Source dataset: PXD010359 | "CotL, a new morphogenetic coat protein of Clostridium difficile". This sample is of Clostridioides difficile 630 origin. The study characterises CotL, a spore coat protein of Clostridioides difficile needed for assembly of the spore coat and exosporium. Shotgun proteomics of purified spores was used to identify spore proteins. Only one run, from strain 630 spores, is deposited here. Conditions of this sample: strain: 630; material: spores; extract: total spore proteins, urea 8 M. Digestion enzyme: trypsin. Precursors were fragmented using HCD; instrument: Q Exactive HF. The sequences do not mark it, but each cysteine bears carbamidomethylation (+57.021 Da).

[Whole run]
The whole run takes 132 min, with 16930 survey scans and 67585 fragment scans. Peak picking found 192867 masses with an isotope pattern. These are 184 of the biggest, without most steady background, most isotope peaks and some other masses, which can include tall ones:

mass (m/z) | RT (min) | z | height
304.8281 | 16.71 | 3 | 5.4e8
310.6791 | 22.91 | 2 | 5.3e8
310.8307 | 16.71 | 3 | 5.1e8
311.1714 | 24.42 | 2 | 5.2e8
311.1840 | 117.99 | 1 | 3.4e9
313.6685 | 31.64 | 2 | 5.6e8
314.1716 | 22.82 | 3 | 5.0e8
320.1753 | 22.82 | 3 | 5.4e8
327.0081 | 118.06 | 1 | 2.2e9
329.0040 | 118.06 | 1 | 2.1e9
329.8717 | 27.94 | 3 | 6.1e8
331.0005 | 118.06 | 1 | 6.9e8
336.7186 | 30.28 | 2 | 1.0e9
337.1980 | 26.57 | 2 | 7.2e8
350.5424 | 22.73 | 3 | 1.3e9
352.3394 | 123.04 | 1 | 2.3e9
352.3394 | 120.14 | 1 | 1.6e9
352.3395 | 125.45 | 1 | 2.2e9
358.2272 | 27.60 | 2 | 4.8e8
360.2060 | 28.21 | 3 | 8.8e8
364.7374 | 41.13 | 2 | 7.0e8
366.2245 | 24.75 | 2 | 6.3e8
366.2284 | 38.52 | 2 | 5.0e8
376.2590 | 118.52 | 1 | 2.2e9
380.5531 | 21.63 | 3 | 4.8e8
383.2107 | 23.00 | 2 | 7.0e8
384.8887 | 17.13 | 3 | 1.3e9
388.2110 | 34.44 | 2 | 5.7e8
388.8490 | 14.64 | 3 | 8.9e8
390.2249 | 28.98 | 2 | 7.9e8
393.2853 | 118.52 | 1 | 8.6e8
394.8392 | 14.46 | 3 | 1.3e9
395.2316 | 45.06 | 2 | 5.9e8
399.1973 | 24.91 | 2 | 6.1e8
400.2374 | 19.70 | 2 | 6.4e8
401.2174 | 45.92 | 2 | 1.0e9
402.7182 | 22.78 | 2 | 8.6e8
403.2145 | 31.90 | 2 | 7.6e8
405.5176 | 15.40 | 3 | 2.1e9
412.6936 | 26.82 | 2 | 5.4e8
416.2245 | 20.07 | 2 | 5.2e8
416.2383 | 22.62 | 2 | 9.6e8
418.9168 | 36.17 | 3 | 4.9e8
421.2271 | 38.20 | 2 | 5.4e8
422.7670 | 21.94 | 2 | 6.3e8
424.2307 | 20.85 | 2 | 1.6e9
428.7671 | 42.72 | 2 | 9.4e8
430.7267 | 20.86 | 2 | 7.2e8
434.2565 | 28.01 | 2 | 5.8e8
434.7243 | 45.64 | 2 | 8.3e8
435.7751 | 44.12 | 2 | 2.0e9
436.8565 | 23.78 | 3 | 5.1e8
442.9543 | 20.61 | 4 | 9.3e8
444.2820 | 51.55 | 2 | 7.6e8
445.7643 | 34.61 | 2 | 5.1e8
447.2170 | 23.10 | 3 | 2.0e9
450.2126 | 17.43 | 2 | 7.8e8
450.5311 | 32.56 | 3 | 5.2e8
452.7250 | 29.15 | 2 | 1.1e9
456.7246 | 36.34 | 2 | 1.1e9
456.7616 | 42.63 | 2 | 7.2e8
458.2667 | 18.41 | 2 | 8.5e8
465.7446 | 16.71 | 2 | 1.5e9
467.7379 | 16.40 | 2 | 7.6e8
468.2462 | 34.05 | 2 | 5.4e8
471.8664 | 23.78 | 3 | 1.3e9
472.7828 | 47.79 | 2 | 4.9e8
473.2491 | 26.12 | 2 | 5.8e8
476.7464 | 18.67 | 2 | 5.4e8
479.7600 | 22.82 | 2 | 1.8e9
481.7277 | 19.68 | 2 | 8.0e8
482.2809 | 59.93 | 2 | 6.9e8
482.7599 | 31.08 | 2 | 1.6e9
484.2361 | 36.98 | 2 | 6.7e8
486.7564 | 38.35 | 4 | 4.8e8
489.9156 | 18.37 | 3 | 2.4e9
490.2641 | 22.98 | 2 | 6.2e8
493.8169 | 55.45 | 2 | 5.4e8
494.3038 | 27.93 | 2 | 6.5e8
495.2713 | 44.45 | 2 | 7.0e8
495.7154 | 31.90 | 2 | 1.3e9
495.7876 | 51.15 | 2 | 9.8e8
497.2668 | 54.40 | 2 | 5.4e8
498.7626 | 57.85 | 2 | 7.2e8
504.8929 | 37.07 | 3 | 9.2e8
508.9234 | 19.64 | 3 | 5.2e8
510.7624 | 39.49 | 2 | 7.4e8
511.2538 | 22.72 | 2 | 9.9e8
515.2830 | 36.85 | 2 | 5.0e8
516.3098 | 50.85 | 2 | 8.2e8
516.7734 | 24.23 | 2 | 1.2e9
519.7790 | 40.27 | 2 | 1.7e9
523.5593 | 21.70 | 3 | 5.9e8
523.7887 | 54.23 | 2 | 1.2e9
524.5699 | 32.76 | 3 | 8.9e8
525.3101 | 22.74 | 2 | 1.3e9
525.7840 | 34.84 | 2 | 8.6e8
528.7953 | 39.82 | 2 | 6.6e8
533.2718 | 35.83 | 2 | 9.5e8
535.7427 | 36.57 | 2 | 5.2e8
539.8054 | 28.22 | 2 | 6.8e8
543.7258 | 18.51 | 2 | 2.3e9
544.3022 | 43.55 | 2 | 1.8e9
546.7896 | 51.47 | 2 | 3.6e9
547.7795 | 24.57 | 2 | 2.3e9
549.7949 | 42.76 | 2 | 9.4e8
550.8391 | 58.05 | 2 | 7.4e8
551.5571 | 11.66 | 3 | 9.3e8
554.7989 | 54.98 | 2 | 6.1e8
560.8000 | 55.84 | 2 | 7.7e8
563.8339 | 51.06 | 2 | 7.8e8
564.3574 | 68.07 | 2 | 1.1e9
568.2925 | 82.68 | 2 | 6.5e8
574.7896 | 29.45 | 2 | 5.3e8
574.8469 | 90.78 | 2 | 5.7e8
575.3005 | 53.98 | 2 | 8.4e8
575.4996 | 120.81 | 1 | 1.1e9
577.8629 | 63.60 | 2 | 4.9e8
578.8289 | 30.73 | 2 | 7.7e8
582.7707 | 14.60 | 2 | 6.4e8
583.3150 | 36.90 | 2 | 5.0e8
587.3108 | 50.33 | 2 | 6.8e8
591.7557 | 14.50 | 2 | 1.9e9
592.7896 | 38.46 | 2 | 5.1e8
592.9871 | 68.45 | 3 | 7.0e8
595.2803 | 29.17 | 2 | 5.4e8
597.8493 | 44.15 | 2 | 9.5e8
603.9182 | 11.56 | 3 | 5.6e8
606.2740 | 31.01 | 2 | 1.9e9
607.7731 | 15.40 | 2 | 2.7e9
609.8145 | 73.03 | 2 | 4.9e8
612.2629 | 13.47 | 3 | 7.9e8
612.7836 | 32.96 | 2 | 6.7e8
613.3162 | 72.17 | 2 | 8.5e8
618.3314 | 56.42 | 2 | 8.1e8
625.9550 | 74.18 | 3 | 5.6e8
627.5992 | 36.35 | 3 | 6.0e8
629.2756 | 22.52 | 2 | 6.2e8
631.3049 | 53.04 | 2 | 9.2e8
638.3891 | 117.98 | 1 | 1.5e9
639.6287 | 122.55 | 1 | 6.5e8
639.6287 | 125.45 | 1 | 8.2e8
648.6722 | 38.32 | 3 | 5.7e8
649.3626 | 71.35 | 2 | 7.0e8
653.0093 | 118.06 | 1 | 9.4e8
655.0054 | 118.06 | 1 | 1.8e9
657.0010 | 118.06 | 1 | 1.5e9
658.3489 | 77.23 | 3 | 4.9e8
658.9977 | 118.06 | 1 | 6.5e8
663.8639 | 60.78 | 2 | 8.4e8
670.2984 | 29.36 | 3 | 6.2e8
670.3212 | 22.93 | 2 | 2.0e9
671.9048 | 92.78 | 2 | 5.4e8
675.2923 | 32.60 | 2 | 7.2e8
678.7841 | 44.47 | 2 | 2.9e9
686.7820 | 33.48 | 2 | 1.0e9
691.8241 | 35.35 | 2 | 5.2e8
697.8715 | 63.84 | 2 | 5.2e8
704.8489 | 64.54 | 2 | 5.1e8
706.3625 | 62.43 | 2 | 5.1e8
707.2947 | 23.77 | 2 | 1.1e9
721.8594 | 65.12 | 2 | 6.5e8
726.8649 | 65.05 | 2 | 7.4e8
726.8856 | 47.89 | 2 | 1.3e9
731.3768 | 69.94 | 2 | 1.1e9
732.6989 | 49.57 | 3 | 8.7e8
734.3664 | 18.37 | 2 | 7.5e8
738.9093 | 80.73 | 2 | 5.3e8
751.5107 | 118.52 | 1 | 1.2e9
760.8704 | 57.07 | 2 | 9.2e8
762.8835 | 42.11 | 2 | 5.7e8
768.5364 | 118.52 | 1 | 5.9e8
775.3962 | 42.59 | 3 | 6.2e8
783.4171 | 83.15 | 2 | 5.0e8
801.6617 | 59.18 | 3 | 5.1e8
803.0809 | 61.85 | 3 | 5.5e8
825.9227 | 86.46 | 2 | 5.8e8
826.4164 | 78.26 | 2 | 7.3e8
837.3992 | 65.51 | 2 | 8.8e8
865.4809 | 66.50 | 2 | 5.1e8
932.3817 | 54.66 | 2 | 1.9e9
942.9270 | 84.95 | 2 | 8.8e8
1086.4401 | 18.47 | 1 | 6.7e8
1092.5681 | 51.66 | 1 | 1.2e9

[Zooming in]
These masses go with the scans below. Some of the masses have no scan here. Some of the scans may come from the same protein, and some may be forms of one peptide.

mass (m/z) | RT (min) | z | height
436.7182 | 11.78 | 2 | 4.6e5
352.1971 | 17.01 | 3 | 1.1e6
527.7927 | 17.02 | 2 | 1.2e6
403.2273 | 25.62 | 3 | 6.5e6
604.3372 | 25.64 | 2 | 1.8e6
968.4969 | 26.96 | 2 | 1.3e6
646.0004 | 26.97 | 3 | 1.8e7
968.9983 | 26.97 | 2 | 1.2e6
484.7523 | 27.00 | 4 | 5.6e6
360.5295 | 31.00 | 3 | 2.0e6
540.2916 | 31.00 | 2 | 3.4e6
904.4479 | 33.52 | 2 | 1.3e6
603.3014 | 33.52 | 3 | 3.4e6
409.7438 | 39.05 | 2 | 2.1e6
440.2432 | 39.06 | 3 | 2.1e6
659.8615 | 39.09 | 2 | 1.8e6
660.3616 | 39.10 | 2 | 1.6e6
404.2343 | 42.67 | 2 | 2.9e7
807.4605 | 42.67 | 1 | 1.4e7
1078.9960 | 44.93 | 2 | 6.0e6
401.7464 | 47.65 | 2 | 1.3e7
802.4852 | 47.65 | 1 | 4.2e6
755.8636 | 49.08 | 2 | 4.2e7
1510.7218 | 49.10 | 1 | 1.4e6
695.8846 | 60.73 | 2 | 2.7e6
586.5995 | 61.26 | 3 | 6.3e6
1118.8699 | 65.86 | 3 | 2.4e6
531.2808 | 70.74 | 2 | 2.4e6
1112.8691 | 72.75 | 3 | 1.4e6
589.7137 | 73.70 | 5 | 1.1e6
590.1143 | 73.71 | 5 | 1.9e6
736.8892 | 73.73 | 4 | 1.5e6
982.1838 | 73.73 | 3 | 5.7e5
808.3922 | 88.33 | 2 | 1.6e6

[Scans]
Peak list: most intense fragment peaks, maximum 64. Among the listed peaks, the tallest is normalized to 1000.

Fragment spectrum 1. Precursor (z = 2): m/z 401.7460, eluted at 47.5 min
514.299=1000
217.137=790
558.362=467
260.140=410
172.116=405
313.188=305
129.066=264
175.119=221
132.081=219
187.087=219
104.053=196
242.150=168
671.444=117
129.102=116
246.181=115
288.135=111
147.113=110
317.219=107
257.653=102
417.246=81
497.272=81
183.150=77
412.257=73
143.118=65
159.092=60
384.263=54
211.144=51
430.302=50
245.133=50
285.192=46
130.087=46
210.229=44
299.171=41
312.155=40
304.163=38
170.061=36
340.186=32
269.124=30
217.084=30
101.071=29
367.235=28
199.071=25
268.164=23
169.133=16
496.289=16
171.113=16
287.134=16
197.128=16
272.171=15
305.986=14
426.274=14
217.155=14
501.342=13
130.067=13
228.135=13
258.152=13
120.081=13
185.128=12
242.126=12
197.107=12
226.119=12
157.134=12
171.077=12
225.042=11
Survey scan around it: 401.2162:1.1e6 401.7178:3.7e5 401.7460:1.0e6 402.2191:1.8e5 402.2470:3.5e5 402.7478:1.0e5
First choice: MIGALAVK
Probability correct: 0.99
Protein: Glycine reductase complex component C subunit beta (Protein PC beta) (grdC, Q185M4)
Matched peaks:
a2 217.137
y6 558.362
int GALA 313.188
immonium M 104.053
int IGA 242.150
y7 671.444
y1-H2O 129.102
y2 246.181
y1 147.113
y3 317.219
y4 430.302
b2 245.133
y1-NH3 130.087
y5 501.342

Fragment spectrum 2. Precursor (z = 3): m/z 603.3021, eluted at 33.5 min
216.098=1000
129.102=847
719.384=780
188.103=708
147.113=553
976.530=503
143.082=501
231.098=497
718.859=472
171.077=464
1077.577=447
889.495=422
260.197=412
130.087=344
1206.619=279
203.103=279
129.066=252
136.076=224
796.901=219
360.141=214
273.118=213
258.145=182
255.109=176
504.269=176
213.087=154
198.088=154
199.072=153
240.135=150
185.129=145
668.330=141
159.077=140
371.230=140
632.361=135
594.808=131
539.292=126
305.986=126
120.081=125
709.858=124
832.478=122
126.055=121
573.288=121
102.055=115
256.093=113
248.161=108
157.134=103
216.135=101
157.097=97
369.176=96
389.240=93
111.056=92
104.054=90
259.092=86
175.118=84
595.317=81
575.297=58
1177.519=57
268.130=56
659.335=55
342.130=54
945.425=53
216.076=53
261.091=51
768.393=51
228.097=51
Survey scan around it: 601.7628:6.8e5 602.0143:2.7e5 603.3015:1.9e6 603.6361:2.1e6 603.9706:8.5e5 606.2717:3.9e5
First choice: NTGVTEETSGISKDEIK
Probability correct: 0.99
Protein: Glycine reductase complex component C subunit beta (Protein PC beta) (grdC, Q185M4)
Matched peaks:
b2 216.098
y1-H2O 129.102
y6 719.384
a2 188.103
y1 147.113
y9 976.530
int TE 231.098
y13(2+) 718.859
y10 1077.577
y8 889.495
y2 260.197
y1-NH3 130.087
y11 1206.619
int TE-CO 203.103
y15(2+) 796.901
int TEE 360.141
b3 273.118
int TGV 258.145
b3-H2O 255.109
y4 504.269
int TE-H2O 213.087
b2-H2O 198.088
b2-NH3 199.072
int TGV-H2O 240.135
y12(2+) 668.330
int TG 159.077
y3-H2O 371.230
y5 632.361
y11-H2O(2+) 594.808
y10(2+) 539.292
y13-H2O(2+) 709.858
y7 832.478
immonium E 102.055
b3-NH3 256.093
int SK 216.135
int GV 157.097
y3 389.240
int EE 259.092
y12-H2O(2+) 659.335
int TEE-H2O 342.130
y14(2+) 768.393

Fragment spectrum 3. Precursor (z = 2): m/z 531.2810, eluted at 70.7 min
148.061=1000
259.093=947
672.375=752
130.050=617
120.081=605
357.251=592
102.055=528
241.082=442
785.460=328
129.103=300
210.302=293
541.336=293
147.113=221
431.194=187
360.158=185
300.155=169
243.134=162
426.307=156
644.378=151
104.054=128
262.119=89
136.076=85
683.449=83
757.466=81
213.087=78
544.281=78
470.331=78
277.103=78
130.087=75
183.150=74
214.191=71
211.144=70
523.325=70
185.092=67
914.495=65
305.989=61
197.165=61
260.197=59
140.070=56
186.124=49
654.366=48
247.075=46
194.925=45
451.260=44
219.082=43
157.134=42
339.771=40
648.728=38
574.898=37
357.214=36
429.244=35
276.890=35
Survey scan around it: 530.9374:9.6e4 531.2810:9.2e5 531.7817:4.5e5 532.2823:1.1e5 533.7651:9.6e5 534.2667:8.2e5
First choice: KLALDMLEE
Probability correct: 0.99
Protein: Glycine reductase complex component C subunit beta (Protein PC beta) (grdC, Q185M4)
Matched peaks:
y1 148.061
y2-H2O 259.093
b6 672.375
y1-H2O 130.050
immonium E 102.055
b7 785.460
b5 541.336
int ALDM 431.194
int LDM 360.158
int ALD 300.155
int LE 243.134
b4 426.307
a6 644.378
immonium M 104.054
a7 757.466
y2 277.103
a2 214.191
b5-H2O 523.325
b8 914.495
b6-H2O 654.366
int DM 247.075
int DM-CO 219.082

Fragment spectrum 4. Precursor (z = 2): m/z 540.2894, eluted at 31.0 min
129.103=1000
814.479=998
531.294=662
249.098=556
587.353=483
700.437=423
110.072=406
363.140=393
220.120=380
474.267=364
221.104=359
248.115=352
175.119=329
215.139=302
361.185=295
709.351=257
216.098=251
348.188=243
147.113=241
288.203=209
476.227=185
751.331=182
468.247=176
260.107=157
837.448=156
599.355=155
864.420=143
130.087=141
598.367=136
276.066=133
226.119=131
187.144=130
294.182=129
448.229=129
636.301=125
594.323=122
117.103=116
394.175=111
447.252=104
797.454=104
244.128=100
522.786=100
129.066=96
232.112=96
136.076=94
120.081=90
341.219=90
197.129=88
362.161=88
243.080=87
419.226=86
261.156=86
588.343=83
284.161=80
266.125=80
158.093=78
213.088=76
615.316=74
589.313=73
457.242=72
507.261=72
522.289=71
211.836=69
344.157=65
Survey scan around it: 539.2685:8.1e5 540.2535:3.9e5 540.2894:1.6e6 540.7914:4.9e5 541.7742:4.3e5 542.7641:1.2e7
First choice: ELKDFVSNK
Probability correct: 0.99
Protein: Glycine reductase complex component C subunit beta (Protein PC beta) (grdC, Q185M4)
Matched peaks:
y1-H2O 129.103
a2 215.139
y6 709.351
y3 348.188
y1 147.113
b4-H2O 468.247
y7 837.448
y1-NH3 130.087
y5 594.323
y4 447.252
y2-NH3 244.128
immonium F 120.081
y7(2+) 419.226
y2 261.156
b5-H2O 615.316
Likely co-fragmented peptide: QHNLLIGER [z=2] - y1 175.119, b2 266.125, y3 361.185, y4 474.267, y5 587.353, y6 700.437, y7 814.479

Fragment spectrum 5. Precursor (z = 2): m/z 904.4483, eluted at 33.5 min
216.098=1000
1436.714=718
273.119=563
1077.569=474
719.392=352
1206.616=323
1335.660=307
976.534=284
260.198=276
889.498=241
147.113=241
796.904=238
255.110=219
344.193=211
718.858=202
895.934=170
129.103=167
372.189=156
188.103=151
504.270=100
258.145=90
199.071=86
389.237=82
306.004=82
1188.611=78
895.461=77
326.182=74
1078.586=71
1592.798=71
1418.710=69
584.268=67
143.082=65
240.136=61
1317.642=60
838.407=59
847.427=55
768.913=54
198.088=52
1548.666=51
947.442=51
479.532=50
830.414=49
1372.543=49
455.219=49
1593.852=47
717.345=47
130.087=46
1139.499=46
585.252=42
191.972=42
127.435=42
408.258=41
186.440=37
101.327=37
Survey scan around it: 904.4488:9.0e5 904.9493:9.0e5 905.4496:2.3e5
Same neutral mass as scan 2, in a different charge state and at about the same time. Shared peaks include scan 2's y4, y6, y8, y9, y10, y11, y13(2+) and y15(2+).
First choice: NTGVTEETSGISKDEIK
Probability correct: 0.99
Protein: Glycine reductase complex component C subunit beta (Protein PC beta) (grdC, Q185M4)
Matched peaks:
b2 216.098
y13 1436.714
b3 273.119
y10 1077.569
y6 719.392
y11 1206.616
y12 1335.660
y9 976.534
y2 260.198
y8 889.498
y1 147.113
y15(2+) 796.904
b3-H2O 255.110
a4 344.193
y13(2+) 718.858
precursor-NH3(2+) 895.934
y1-H2O 129.103
b4 372.189
a2 188.103
y4 504.270
int TGV 258.145
b2-NH3 199.071
y3 389.237
y11-H2O 1188.611
y15 1592.798
y13-H2O 1418.710
b6-H2O 584.268
int TGV-H2O 240.136
y12-H2O 1317.642
y16(2+) 847.427
b2-H2O 198.088
b5-H2O 455.219
y1-NH3 130.087
b6-NH3 585.252

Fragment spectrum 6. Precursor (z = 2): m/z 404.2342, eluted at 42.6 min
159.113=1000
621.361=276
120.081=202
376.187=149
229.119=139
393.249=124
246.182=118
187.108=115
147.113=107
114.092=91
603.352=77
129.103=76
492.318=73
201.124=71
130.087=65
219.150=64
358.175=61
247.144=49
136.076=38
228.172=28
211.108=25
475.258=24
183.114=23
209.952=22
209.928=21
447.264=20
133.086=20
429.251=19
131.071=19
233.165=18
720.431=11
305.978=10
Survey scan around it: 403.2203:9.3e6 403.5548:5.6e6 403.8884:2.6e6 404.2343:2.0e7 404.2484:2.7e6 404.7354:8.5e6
First choice: SVEVFVK
Probability correct: 0.99
Protein: Small ribosomal subunit protein uS11 (rpsK, Q18CI7)
Matched peaks:
a2 159.113
y5 621.361
immonium F 120.081
int EVF 376.187
int VE 229.119
y3 393.249
y2 246.182
b2 187.108
y1 147.113
y5-H2O 603.352
y1-H2O 129.103
y4 492.318
int VE-CO 201.124
y1-NH3 130.087
int VF-CO 219.150
int EVF-H2O 358.175
int VF 247.144
y2-H2O 228.172
int VE-H2O 211.108
int VEVF 475.258
y6 720.431

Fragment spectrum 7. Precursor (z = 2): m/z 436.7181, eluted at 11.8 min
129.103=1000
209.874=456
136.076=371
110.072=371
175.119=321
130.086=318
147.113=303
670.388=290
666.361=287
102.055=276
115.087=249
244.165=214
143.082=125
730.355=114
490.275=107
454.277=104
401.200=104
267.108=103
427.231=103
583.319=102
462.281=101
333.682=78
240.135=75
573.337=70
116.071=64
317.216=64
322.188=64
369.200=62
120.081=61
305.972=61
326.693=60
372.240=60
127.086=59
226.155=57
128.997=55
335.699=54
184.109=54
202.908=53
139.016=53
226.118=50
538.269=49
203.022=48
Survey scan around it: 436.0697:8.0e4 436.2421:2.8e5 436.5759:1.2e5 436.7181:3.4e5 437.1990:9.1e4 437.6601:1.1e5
First choice: AAM[Oxidation]EHGLK
Probability correct: 0.99
Protein: Small ribosomal subunit protein uS11 (rpsK, Q18CI7)
Matched peaks:
y1-H2O 129.103
immonium H 110.072
y1-NH3 130.086
y1 147.113
y6-CH4SO 666.361
immonium E 102.055
a2 115.087
b2 143.082
y6 730.355
y4 454.277
y7(2+) 401.200
y5 583.319
y3 317.216
y7-CH4SO(2+) 369.200
b3-CH4SO 226.118

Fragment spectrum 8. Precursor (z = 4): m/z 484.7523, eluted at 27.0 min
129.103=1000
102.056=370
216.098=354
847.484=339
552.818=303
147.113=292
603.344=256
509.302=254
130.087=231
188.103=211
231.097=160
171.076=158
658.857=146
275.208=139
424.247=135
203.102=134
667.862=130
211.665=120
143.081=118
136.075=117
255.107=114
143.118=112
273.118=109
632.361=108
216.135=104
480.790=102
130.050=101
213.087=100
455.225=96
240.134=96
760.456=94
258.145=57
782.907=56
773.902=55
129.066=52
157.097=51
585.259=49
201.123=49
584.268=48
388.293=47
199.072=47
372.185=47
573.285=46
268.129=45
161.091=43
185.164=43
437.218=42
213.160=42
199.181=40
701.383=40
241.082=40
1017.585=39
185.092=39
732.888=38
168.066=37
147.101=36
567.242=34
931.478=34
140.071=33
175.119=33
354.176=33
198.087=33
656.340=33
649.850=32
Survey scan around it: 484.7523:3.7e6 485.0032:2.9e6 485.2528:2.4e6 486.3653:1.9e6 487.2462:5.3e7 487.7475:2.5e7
Against scan 2, this peptide measures about 128.10 Da heavier. The peaks in common include scan 2's b2, b3 and y1. Moved by the same mass: that scan's y2 to 388.293 (y3 here), y4 to 632.361 (y5 here), y5 to 760.456 (y6 here), y6 to 847.484 (y7 here), y8 to 1017.585 (y9 here).
First choice: NTGVTEETSGISKDEIKK
Probability correct: 0.99
Protein: Glycine reductase complex component C subunit beta (Protein PC beta) (grdC, Q185M4)
Matched peaks:
y1-H2O 129.103
immonium E 102.056
b2 216.098
y7 847.484
y10(2+) 552.818
y1 147.113
y11(2+) 603.344
y9(2+) 509.302
y1-NH3 130.087
a2 188.103
int TE 231.097
y12-H2O(2+) 658.857
y2 275.208
y7(2+) 424.247
int TE-CO 203.102
y12(2+) 667.862
b3-H2O 255.107
b3 273.118
y5 632.361
int SK 216.135
y8(2+) 480.790
int TE-H2O 213.087
b5-H2O 455.225
int TGV-H2O 240.134
y6 760.456
int TGV 258.145
y14(2+) 782.907
y14-H2O(2+) 773.902
int GV 157.097
b6-NH3 585.259
int VT 201.123
b6-H2O 584.268
y3 388.293
b2-NH3 199.072
b4 372.185
y9 1017.585
b4-H2O 354.176
b2-H2O 198.087

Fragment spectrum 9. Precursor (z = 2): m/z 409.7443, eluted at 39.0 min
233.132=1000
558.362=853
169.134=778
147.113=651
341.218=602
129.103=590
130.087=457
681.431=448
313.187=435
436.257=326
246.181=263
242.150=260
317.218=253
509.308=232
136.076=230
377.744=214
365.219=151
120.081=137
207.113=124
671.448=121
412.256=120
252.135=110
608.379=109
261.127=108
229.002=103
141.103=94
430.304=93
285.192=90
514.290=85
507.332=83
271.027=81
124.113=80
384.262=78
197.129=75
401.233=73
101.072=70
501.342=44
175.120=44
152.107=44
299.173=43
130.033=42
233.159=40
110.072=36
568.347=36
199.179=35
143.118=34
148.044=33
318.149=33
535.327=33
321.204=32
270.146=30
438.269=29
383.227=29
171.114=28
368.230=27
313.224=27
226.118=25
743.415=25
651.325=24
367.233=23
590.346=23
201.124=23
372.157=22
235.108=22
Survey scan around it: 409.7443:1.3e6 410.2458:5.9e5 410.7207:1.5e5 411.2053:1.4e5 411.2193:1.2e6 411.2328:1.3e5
Compared with scan 1, the neutral mass is about 16.00 Da heavier. Recurring here: that scan's y1, y2, y3, y4, y5, y6 and y7. Shifted by that mass: scan 1's b2 to 261.127.
First choice: M[Oxidation]IGALAVK
Probability correct: 0.99
Protein: Glycine reductase complex component C subunit beta (Protein PC beta) (grdC, Q185M4)
Matched peaks:
a2 233.132
y6 558.362
y1 147.113
y1-H2O 129.103
y1-NH3 130.087
int GALA 313.187
y2 246.181
int IGA 242.150
y3 317.218
b6-CH4SO 509.308
precursor-CH4SO(2+) 377.744
y7 671.448
b7-CH4SO 608.379
b2 261.127
y4 430.304
b2-CH4SO 197.129
precursor-NH3(2+) 401.233
y5 501.342
b3 318.149
b5-CH4SO 438.269

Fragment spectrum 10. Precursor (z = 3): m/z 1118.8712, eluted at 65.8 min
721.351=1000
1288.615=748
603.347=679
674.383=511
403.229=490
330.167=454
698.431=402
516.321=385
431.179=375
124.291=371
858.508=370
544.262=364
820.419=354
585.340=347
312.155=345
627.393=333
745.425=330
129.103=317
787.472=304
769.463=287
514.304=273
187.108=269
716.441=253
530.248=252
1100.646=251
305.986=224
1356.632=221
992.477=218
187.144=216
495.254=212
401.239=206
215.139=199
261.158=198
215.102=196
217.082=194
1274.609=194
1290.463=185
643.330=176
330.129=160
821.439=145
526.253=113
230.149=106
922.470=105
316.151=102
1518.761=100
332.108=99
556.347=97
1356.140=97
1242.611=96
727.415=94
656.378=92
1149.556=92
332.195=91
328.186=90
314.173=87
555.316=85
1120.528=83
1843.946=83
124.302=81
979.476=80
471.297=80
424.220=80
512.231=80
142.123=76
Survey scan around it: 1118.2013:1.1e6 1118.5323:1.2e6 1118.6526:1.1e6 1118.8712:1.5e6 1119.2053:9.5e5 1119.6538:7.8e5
First choice: ITDVDVYSVEM[Oxidation]QNPDITKPAGAGDVPEANYK at M+2
Probability correct: 0.45
Other contenders: ITDVDVYSVEM[Oxidation]QN[Deamidated]PDITKPAGAGDVPEANYK at M+1 (0.35)
The 1 Da shift has two readings: isotope or deamidation.
Protein: Glycine reductase complex component C subunit beta (Protein PC beta) (grdC, Q185M4)
Matched peaks, taking the likeliest candidate:
y6 721.351
y13 1288.615
b3 330.167
int TDVD 431.179
b5 544.262
y7 820.419
b3-H2O 312.155
y1-H2O 129.103
b26-NH3(2+) 1356.632
a2 187.144
y4 495.254
b2 215.139
b6 643.330
int DVD 330.129
b5-H2O 526.253
int TDV 316.151
b26-H2O(2+) 1356.140
int VDV 314.173
int PDITK 555.316
y11 1120.528
y3 424.220

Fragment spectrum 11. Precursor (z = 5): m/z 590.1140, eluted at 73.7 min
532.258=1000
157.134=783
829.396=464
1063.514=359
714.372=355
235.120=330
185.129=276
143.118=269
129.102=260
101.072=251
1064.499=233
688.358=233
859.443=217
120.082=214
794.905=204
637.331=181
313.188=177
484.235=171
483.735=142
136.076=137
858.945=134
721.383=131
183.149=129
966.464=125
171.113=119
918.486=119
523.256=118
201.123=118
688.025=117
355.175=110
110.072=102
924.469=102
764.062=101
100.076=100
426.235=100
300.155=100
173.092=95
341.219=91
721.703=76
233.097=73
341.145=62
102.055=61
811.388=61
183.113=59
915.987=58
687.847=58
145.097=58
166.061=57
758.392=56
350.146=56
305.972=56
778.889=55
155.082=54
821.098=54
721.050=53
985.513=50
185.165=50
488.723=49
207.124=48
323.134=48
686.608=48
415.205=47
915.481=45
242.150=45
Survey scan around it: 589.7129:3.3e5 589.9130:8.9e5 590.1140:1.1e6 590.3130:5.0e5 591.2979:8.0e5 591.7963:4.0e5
First choice: unknown

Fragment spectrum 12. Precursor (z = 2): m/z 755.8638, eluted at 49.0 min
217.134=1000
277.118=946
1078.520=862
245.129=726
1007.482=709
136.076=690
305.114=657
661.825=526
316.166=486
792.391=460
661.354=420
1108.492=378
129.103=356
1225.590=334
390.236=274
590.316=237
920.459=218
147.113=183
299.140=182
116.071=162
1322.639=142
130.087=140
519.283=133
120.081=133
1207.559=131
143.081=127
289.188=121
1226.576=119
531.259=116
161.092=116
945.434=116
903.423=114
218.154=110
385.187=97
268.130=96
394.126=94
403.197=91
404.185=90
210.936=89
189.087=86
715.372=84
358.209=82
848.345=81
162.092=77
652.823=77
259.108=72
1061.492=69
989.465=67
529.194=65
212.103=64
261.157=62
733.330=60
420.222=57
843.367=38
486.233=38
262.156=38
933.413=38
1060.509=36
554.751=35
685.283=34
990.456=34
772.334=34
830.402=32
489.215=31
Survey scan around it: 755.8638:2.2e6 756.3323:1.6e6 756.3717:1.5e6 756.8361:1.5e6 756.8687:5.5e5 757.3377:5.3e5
First choice: STPFASQMAAETAAK
Probability correct: 0.99
Protein: Small ribosomal subunit protein uS11 (rpsK, Q18CI7)
Matched peaks:
int PF-CO 217.134
y11 1078.520
int PF 245.129
y10 1007.482
y13(2+) 661.825
int PFA 316.166
y8 792.391
y7 661.354
y1-H2O 129.103
y12 1225.590
y4 390.236
y6 590.316
y9 920.459
y1 147.113
y13 1322.639
y1-NH3 130.087
y5 519.283
immonium F 120.081
int AA 143.081
y3 289.188
int PFASQ 531.259
a2 161.092
y9-NH3 903.423
b3-H2O 268.130
int PFAS 403.197
b2 189.087
y13-H2O(2+) 652.823
y11-NH3 1061.492
y10-H2O 989.465
b5-H2O 486.233
y11-H2O 1060.509
y10-NH3 990.456

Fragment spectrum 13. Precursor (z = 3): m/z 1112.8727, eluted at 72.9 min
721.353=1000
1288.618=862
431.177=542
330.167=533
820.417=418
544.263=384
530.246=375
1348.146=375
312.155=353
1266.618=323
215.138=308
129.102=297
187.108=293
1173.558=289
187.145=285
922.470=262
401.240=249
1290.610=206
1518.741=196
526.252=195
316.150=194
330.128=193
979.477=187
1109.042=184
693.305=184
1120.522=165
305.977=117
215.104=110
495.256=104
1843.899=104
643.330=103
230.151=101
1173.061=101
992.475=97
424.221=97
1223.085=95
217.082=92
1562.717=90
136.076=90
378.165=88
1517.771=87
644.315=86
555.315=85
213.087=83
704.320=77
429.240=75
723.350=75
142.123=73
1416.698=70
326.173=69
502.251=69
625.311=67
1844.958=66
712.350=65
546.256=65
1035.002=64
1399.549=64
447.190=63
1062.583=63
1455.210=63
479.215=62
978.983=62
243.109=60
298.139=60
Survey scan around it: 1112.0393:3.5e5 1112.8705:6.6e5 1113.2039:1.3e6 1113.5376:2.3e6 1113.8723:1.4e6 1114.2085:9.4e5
First choice: ITDVDVYSVEMQNPDITKPAGAGDVPEANYK
Probability correct: 0.99
Protein: Glycine reductase complex component C subunit beta (Protein PC beta) (grdC, Q185M4)
Matched peaks:
y6 721.353
y13 1288.618
int TDVD 431.177
b3 330.167
y7 820.417
b5 544.263
b26-H2O(2+) 1348.146
b3-H2O 312.155
b2 215.138
y1-H2O 129.102
int SV 187.108
y12-H2O 1173.558
a2 187.145
a4 401.240
b5-H2O 526.252
int TDV 316.150
int DVD 330.128
b20(2+) 1109.042
y11 1120.522
int DV 215.104
y4 495.256
b6 643.330
int TK 230.151
b22(2+) 1173.061
b9 992.475
y3 424.221
int TD 217.082
immonium Y 136.076
int DVY 378.165
y15 1517.771
int PDITK 555.315
int PD 213.087
y6-NH3 704.320
b4 429.240
y14 1416.698
int PDI 326.173
b6-H2O 625.311
int SVEM 447.190
int YSVE 479.215
y19(2+) 978.983
int QN 243.109
int PEA 298.139

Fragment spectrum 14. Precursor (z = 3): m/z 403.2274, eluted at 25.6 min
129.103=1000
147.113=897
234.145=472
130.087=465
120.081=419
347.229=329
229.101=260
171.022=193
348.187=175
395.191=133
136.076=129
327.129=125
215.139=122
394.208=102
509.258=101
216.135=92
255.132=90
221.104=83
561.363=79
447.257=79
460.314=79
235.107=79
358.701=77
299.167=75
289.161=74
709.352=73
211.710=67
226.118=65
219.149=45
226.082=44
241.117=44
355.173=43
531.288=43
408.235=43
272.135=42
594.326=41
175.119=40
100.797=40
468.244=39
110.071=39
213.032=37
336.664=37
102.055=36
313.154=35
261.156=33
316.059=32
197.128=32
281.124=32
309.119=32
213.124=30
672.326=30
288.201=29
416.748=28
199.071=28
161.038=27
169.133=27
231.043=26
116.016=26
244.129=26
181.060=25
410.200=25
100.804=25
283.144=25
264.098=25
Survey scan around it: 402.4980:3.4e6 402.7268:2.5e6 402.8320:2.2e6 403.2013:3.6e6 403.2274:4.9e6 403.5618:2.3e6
Relative to scan 4, the neutral mass is about 128.10 Da heavier. Shared peaks include that scan's y1, y2, y3, y4, y5 and y6.
First choice: KELKDFVSNK
Probability correct: 0.99
Protein: Glycine reductase complex component C subunit beta (Protein PC beta) (grdC, Q185M4)
Matched peaks:
y1-H2O 129.103
y1 147.113
y1-NH3 130.087
immonium F 120.081
y3 348.187
y4 447.257
b5-NH3(2+) 299.167
y6 709.352
b2-NH3 241.117
b9(2+) 531.288
y5 594.326
immonium E 102.055
y2 261.156
y2-NH3 244.129

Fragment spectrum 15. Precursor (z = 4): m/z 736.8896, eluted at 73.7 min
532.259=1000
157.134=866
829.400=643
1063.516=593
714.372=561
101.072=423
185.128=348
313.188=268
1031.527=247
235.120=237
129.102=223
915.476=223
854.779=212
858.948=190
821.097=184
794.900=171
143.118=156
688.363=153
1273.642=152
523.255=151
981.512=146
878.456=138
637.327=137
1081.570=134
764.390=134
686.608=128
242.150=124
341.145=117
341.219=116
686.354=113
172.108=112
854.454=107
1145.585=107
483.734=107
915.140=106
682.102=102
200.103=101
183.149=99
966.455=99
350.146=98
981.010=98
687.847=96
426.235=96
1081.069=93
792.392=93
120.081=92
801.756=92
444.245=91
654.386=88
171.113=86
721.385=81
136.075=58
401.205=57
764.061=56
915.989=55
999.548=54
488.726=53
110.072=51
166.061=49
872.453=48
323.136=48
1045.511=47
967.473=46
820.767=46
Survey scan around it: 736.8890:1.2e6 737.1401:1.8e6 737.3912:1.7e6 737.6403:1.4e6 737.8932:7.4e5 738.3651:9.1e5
First choice: ALQATGLEVTMIKDVTPIPHN[Deamidated]GCRPPK
Probability correct: 0.99
Protein: Small ribosomal subunit protein uS11 (rpsK, Q18CI7)
Matched peaks:
y9(2+) 532.259
a2 157.134
y7 829.400
y9 1063.516
y6 714.372
immonium Q 101.072
b2 185.128
b3 313.188
y18(2+) 1031.527
int PH 235.120
y1-H2O 129.102
y15(2+) 858.948
y14(2+) 794.900
y11 1273.642
y17(2+) 13C 981.512
y11(2+) 637.327
y19(2+) 13C 1081.570
y20(3+) 13C 764.390
int LQ 242.150
y3 341.219
int QA-CO 172.108
y23(3+) 854.454
y20(2+) 1145.585
y8(2+) 483.734
int QA 200.103
y8 966.455
int PHN[Deamidated] 350.146
y17(2+) 981.010
y12(2+) 687.847
y19(2+) 1081.069
y21(3+) 801.756
int KDVT 444.245
y3(2+) 171.113
int TGLE 401.205
y20(3+) 764.061
immonium H 110.072
y22(3+) 820.767

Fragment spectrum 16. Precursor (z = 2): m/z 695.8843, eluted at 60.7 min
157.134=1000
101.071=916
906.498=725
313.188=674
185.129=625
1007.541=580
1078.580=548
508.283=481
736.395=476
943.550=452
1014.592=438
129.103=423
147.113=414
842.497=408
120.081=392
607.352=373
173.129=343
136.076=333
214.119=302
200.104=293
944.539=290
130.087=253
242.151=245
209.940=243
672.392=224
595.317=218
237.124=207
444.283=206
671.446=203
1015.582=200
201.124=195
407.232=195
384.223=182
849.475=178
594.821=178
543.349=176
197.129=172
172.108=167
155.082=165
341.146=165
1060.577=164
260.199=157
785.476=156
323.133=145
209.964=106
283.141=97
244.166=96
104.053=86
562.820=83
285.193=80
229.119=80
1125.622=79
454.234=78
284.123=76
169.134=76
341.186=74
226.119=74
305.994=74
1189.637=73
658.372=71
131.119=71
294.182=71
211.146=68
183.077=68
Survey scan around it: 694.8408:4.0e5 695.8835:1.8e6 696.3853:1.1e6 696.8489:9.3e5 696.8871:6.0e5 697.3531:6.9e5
First choice: ALQATGLEVTM[Oxidation]IK
Probability correct: 0.99
Protein: Small ribosomal subunit protein uS11 (rpsK, Q18CI7)
Matched peaks:
a2 157.134
immonium Q 101.071
y8 906.498
b3 313.188
b2 185.129
y9 1007.541
y10 1078.580
y4 508.283
y6 736.395
y9-CH4SO 943.550
y1-H2O 129.103
y1 147.113
y8-CH4SO 842.497
y5 607.352
int VT-CO 173.129
int QA 200.104
y1-NH3 130.087
int LQ 242.151
y6-CH4SO 672.392
y11-NH3(2+) 595.317
y4-CH4SO 444.283
int VT 201.124
y3 407.232
b4 384.223
y7 849.475
y11-H2O(2+) 594.821
y5-CH4SO 543.349
int QA-CO 172.108
y10-H2O 1060.577
y2 260.199
y7-CH4SO 785.476
immonium M 104.053
a3 285.193
int EV 229.119

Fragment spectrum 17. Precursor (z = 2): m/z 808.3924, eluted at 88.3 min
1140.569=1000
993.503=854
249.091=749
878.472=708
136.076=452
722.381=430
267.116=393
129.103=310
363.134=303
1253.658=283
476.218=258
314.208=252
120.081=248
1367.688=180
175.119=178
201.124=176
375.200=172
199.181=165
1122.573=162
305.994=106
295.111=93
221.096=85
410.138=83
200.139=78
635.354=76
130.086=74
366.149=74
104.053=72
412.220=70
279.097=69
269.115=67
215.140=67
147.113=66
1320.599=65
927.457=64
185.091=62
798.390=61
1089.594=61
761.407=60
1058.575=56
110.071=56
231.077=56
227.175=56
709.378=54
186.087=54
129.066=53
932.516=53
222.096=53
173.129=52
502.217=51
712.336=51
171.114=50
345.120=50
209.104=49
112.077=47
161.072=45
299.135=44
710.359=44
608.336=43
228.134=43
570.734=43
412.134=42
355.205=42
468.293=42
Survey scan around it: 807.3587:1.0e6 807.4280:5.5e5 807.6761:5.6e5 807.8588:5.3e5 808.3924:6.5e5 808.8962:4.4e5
First choice: M[Oxidation]TNLFDGVSFIAER
Probability correct: 0.99
Protein: Glycine reductase complex component C subunit beta (Protein PC beta) (grdC, Q185M4)
Matched peaks:
y10 1140.569
y9 993.503
b2 249.091
y8 878.472
y6 722.381
b3 363.134
y11 1253.658
b4 476.218
immonium F 120.081
y12 1367.688
y1 175.119
y3 375.200
a2 221.096
int NL-CO 200.139
y5 635.354
immonium M 104.053
b4-CH4SO 412.220
b2-CH4SO 185.091
b2-H2O 231.077
b3-H2O 345.120
b3-CH4SO 299.135
int NL 228.134

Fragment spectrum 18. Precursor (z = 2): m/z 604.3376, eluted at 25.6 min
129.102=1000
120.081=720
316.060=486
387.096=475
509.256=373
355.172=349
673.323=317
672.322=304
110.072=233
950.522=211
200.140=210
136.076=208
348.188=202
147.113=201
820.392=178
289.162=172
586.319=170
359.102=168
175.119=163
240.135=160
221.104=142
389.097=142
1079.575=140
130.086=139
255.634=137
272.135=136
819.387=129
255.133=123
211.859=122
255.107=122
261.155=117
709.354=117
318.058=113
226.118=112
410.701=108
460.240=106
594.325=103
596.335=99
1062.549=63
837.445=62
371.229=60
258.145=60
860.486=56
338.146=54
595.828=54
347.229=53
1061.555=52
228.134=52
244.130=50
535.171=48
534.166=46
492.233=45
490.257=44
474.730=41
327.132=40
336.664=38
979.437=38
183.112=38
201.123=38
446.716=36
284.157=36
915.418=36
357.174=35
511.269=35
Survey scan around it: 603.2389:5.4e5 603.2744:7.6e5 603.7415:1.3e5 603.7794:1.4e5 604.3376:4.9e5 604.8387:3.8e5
Same neutral mass as scan 14, in a different charge state and at about the same time. Recurring here: scan 14's y1, y2, y3, y5 and y6.
First choice: KELKDFVSNK
Probability correct: 0.99
Protein: Glycine reductase complex component C subunit beta (Protein PC beta) (grdC, Q185M4)
Matched peaks:
y1-H2O 129.102
immonium F 120.081
y8 950.522
y3 348.188
y1 147.113
b2-H2O 240.135
y9 1079.575
y1-NH3 130.086
y2 261.155
y6 709.354
y5 594.325
b5-H2O 596.335
y9-NH3 1062.549
y7 837.445
b3 371.229
b2 258.145
b7 860.486
precursor-NH3(2+) 595.828
b9 1061.555
y2-NH3 244.130

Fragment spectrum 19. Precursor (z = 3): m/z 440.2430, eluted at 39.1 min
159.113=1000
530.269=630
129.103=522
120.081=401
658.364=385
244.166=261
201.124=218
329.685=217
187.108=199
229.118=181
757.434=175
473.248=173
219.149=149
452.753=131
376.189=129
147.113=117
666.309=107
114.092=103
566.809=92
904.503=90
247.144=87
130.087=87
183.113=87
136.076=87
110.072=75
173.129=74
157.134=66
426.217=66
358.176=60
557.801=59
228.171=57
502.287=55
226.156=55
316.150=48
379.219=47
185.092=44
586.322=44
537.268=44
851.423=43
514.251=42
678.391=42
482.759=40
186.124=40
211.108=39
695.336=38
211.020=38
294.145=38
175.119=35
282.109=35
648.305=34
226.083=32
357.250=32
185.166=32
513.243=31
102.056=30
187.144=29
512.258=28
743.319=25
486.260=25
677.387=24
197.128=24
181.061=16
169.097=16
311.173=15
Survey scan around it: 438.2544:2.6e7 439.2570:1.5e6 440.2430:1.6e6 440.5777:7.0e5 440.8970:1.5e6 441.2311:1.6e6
Compared with scan 6, this peptide measures about 511.25 Da heavier. The peaks in common include scan 6's b2. Shifted by that mass: that scan's y1 to 658.364 (y7 here), y2 to 757.434 (y8 here), y3 to 904.503 (y9 here).
First choice: SVEVFVKGPGSGR
Probability correct: 0.99
Protein: Small ribosomal subunit protein uS11 (rpsK, Q18CI7)
Matched peaks:
a2 159.113
y6 530.269
immonium F 120.081
y7 658.364
int VE-CO 201.124
y7(2+) 329.685
b2 187.108
int VE 229.118
y8 757.434
y5 473.248
int VF-CO 219.149
y9(2+) 452.753
int EVF 376.189
y11(2+) 566.809
y9 904.503
int VF 247.144
int EVF-H2O 358.176
y11-H2O(2+) 557.801
int VK 228.171
y10(2+) 502.287
b3 316.150
y8(2+) 379.219
int KG 186.124
int VE-H2O 211.108
y1 175.119
y6-NH3 513.243
immonium E 102.056
y6-H2O 512.258
b2-H2O 169.097

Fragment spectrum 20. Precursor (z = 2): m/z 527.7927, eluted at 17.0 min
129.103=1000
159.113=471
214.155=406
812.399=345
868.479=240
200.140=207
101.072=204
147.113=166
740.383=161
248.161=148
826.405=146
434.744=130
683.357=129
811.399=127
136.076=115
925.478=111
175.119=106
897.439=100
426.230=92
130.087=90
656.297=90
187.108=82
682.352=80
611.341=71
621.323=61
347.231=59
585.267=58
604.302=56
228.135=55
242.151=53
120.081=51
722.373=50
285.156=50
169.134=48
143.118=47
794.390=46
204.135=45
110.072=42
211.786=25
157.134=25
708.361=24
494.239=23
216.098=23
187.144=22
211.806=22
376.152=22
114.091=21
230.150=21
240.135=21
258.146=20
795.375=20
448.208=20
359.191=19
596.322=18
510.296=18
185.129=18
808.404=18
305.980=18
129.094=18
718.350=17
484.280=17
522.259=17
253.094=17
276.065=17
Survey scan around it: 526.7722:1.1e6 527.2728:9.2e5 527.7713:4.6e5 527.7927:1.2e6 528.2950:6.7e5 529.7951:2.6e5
First choice: SVKETYVTK
Probability correct: 0.99
Protein: Lipoprotein (CD630_20290, Q187Z8)
Matched peaks:
y1-H2O 129.103
a2 159.113
y7 868.479
y1 147.113
y6 740.383
y2 248.161
y7(2+) 434.744
immonium Y 136.076
b4-H2O 426.230
y1-NH3 130.087
b2 187.108
y5 611.341
y3 347.231
y6-H2O 722.373
b6 708.361
y2-H2O 230.150
int KET 359.191
y4 510.296
y8(2+) 484.280
int KETY 522.259

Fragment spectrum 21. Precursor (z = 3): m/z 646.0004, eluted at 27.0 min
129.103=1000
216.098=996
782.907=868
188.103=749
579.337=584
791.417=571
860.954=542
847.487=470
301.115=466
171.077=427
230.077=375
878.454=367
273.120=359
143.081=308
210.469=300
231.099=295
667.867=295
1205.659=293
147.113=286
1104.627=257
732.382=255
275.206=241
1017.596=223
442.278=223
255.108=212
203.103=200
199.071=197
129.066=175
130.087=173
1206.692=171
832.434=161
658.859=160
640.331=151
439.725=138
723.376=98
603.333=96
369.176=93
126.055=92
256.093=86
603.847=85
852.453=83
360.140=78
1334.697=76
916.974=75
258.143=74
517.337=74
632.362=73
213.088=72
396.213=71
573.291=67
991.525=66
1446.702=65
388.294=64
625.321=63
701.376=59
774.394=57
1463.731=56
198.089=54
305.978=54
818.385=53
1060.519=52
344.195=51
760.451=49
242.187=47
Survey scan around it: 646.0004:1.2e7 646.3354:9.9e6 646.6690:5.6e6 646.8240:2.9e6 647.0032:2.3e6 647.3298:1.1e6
Same neutral mass as scan 8, in a different charge state and at about the same time. The peaks in common include scan 8's y3, y5, y6, y7, y9, y11(2+), y12(2+) and y14(2+).
First choice: NTGVTEETSGISKDEIKK
Probability correct: 0.99
Protein: Glycine reductase complex component C subunit beta (Protein PC beta) (grdC, Q185M4)
Matched peaks:
y1-H2O 129.103
b2 216.098
y14(2+) 782.907
a2 188.103
y16(2+) 860.954
y7 847.487
b3 273.120
int TE 231.099
y12(2+) 667.867
y11 1205.659
y1 147.113
y10 1104.627
y13(2+) 732.382
y2 275.206
y9 1017.596
b3-H2O 255.108
int TE-CO 203.103
b2-NH3 199.071
y1-NH3 130.087
y15(2+) 832.434
y12-H2O(2+) 658.859
precursor-NH3(3+) 640.331
y13-H2O(2+) 723.376
y11(2+) 603.333
b3-NH3 256.093
y16-NH3(2+) 852.453
int TEE 360.140
y12 1334.697
int TGV 258.143
y4 517.337
y5 632.362
int TE-H2O 213.088
y3 388.294
y14-NH3(2+) 774.394
y13 1463.731
b2-H2O 198.089
y6 760.451
int IK 242.187

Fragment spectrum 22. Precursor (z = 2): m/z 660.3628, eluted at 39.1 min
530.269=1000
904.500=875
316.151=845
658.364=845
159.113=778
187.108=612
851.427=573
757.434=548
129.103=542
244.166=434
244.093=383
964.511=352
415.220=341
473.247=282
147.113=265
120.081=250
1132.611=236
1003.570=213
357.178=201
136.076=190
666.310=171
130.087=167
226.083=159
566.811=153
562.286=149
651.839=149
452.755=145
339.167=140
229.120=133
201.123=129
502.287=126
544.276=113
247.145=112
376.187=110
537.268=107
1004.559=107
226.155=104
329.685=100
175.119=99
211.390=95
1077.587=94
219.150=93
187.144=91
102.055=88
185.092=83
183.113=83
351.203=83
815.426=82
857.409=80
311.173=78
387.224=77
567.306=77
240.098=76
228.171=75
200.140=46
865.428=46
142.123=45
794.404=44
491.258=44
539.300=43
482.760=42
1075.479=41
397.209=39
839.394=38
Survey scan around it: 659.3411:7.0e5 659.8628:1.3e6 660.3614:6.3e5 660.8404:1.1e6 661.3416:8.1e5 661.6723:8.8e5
First choice: SVEVFVKGPGSGR at M+1
Probability correct: 0.99
Protein: Small ribosomal subunit protein uS11 (rpsK, Q18CI7)
Matched peaks:
y6 530.269
y9 904.500
b3 316.151
y7 658.364
a2 159.113
b2 187.108
y8 757.434
b4 415.220
y5 473.247
immonium F 120.081
y11 1132.611
y10 1003.570
y11(2+) 566.811
b5 562.286
y9(2+) 452.755
int VE 229.120
int VE-CO 201.123
y10(2+) 502.287
b5-H2O 544.276
int VF 247.145
int EVF 376.187
y7(2+) 329.685
y1 175.119
int VF-CO 219.150
immonium E 102.055
a4 387.224
int VK 228.171
b4-H2O 397.209

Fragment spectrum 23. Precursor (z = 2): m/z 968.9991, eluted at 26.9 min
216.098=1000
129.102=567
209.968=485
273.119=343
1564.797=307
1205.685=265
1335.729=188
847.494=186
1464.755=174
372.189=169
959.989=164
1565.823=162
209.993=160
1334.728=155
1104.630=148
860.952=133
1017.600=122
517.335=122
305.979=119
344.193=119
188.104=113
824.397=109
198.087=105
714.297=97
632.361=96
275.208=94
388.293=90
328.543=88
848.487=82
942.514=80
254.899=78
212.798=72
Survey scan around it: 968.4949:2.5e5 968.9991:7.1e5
First choice: NTGVTEETSGISKDEIKK at M+1
Probability correct: 0.99
Protein: Glycine reductase complex component C subunit beta (Protein PC beta) (grdC, Q185M4)
Matched peaks:
b2 216.098
y1-H2O 129.102
b3 273.119
y14 1564.797
y11 1205.685
y12 13C 1335.729
y7 847.494
b4 372.189
precursor-NH3(2+) 959.989
y12 1334.728
y10 1104.630
y16(2+) 860.952
y9 1017.600
y4 517.335
a4 344.193
a2 188.104
b2-H2O 198.087
b7-NH3 714.297
y5 632.361
y2 275.208
y3 388.293

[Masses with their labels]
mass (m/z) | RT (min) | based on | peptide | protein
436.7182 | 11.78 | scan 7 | AAM[Oxidation]EHGLK | rpsK
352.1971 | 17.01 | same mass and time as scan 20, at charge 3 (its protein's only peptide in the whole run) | SVKETYVTK | Lipoprotein (Q187Z8) (rests on one peptide)
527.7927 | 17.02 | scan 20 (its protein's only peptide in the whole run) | SVKETYVTK | Lipoprotein (Q187Z8) (rests on one peptide)
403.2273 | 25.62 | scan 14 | KELKDFVSNK | grdC
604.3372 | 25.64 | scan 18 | KELKDFVSNK | grdC
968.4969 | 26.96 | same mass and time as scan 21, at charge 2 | NTGVTEETSGISKDEIKK | grdC
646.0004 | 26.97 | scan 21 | NTGVTEETSGISKDEIKK | grdC
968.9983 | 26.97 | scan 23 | NTGVTEETSGISKDEIKK at M+1 | grdC
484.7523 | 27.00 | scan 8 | NTGVTEETSGISKDEIKK | grdC
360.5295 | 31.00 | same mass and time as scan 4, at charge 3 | ELKDFVSNK | grdC
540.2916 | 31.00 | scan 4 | ELKDFVSNK | grdC
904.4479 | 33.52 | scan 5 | NTGVTEETSGISKDEIK | grdC
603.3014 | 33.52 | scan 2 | NTGVTEETSGISKDEIK | grdC
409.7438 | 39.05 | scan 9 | M[Oxidation]IGALAVK | grdC
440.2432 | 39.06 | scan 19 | SVEVFVKGPGSGR | rpsK
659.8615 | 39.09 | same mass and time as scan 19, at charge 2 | SVEVFVKGPGSGR | rpsK
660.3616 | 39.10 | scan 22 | SVEVFVKGPGSGR at M+1 | rpsK
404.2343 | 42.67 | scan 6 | SVEVFVK | rpsK
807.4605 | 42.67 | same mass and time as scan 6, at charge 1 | SVEVFVK | rpsK
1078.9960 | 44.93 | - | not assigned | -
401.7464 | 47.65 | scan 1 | MIGALAVK | grdC
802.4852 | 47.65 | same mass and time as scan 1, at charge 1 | MIGALAVK | grdC
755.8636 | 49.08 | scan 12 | STPFASQMAAETAAK | rpsK
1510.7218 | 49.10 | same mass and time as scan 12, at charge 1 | STPFASQMAAETAAK | rpsK
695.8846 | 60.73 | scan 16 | ALQATGLEVTM[Oxidation]IK | rpsK
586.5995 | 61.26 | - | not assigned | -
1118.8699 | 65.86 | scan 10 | ITDVDVYSVEM[Oxidation]QNPDITKPAGAGDVPEANYK at M+2 (uncertain) | grdC
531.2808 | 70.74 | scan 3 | KLALDMLEE | grdC
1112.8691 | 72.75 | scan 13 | ITDVDVYSVEMQNPDITKPAGAGDVPEANYK | grdC
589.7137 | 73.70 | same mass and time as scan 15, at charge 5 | ALQATGLEVTMIKDVTPIPHN[Deamidated]GCRPPK | rpsK
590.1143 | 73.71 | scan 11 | not assigned | -
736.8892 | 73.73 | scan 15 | ALQATGLEVTMIKDVTPIPHN[Deamidated]GCRPPK | rpsK
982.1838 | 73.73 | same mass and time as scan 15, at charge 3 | ALQATGLEVTMIKDVTPIPHN[Deamidated]GCRPPK | rpsK
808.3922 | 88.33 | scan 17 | M[Oxidation]TNLFDGVSFIAER | grdC

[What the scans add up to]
- Scans 1, 2, 3, 4, 5, 8, 9, 10, 13, 14, 17, 18, 21 and 23: 8 peptides of Glycine reductase complex component C subunit beta (Protein PC beta) (grdC, Q185M4). These scans cover residues 362-400, 407-416, 463-494 and 502-510 of its 510 residues.
- Scans 6, 7, 12, 15, 16, 19 and 22: 6 peptides of Small ribosomal subunit protein uS11 (rpsK, Q18CI7). These scans cover residues 61-96 and 102-128 of its 132 residues.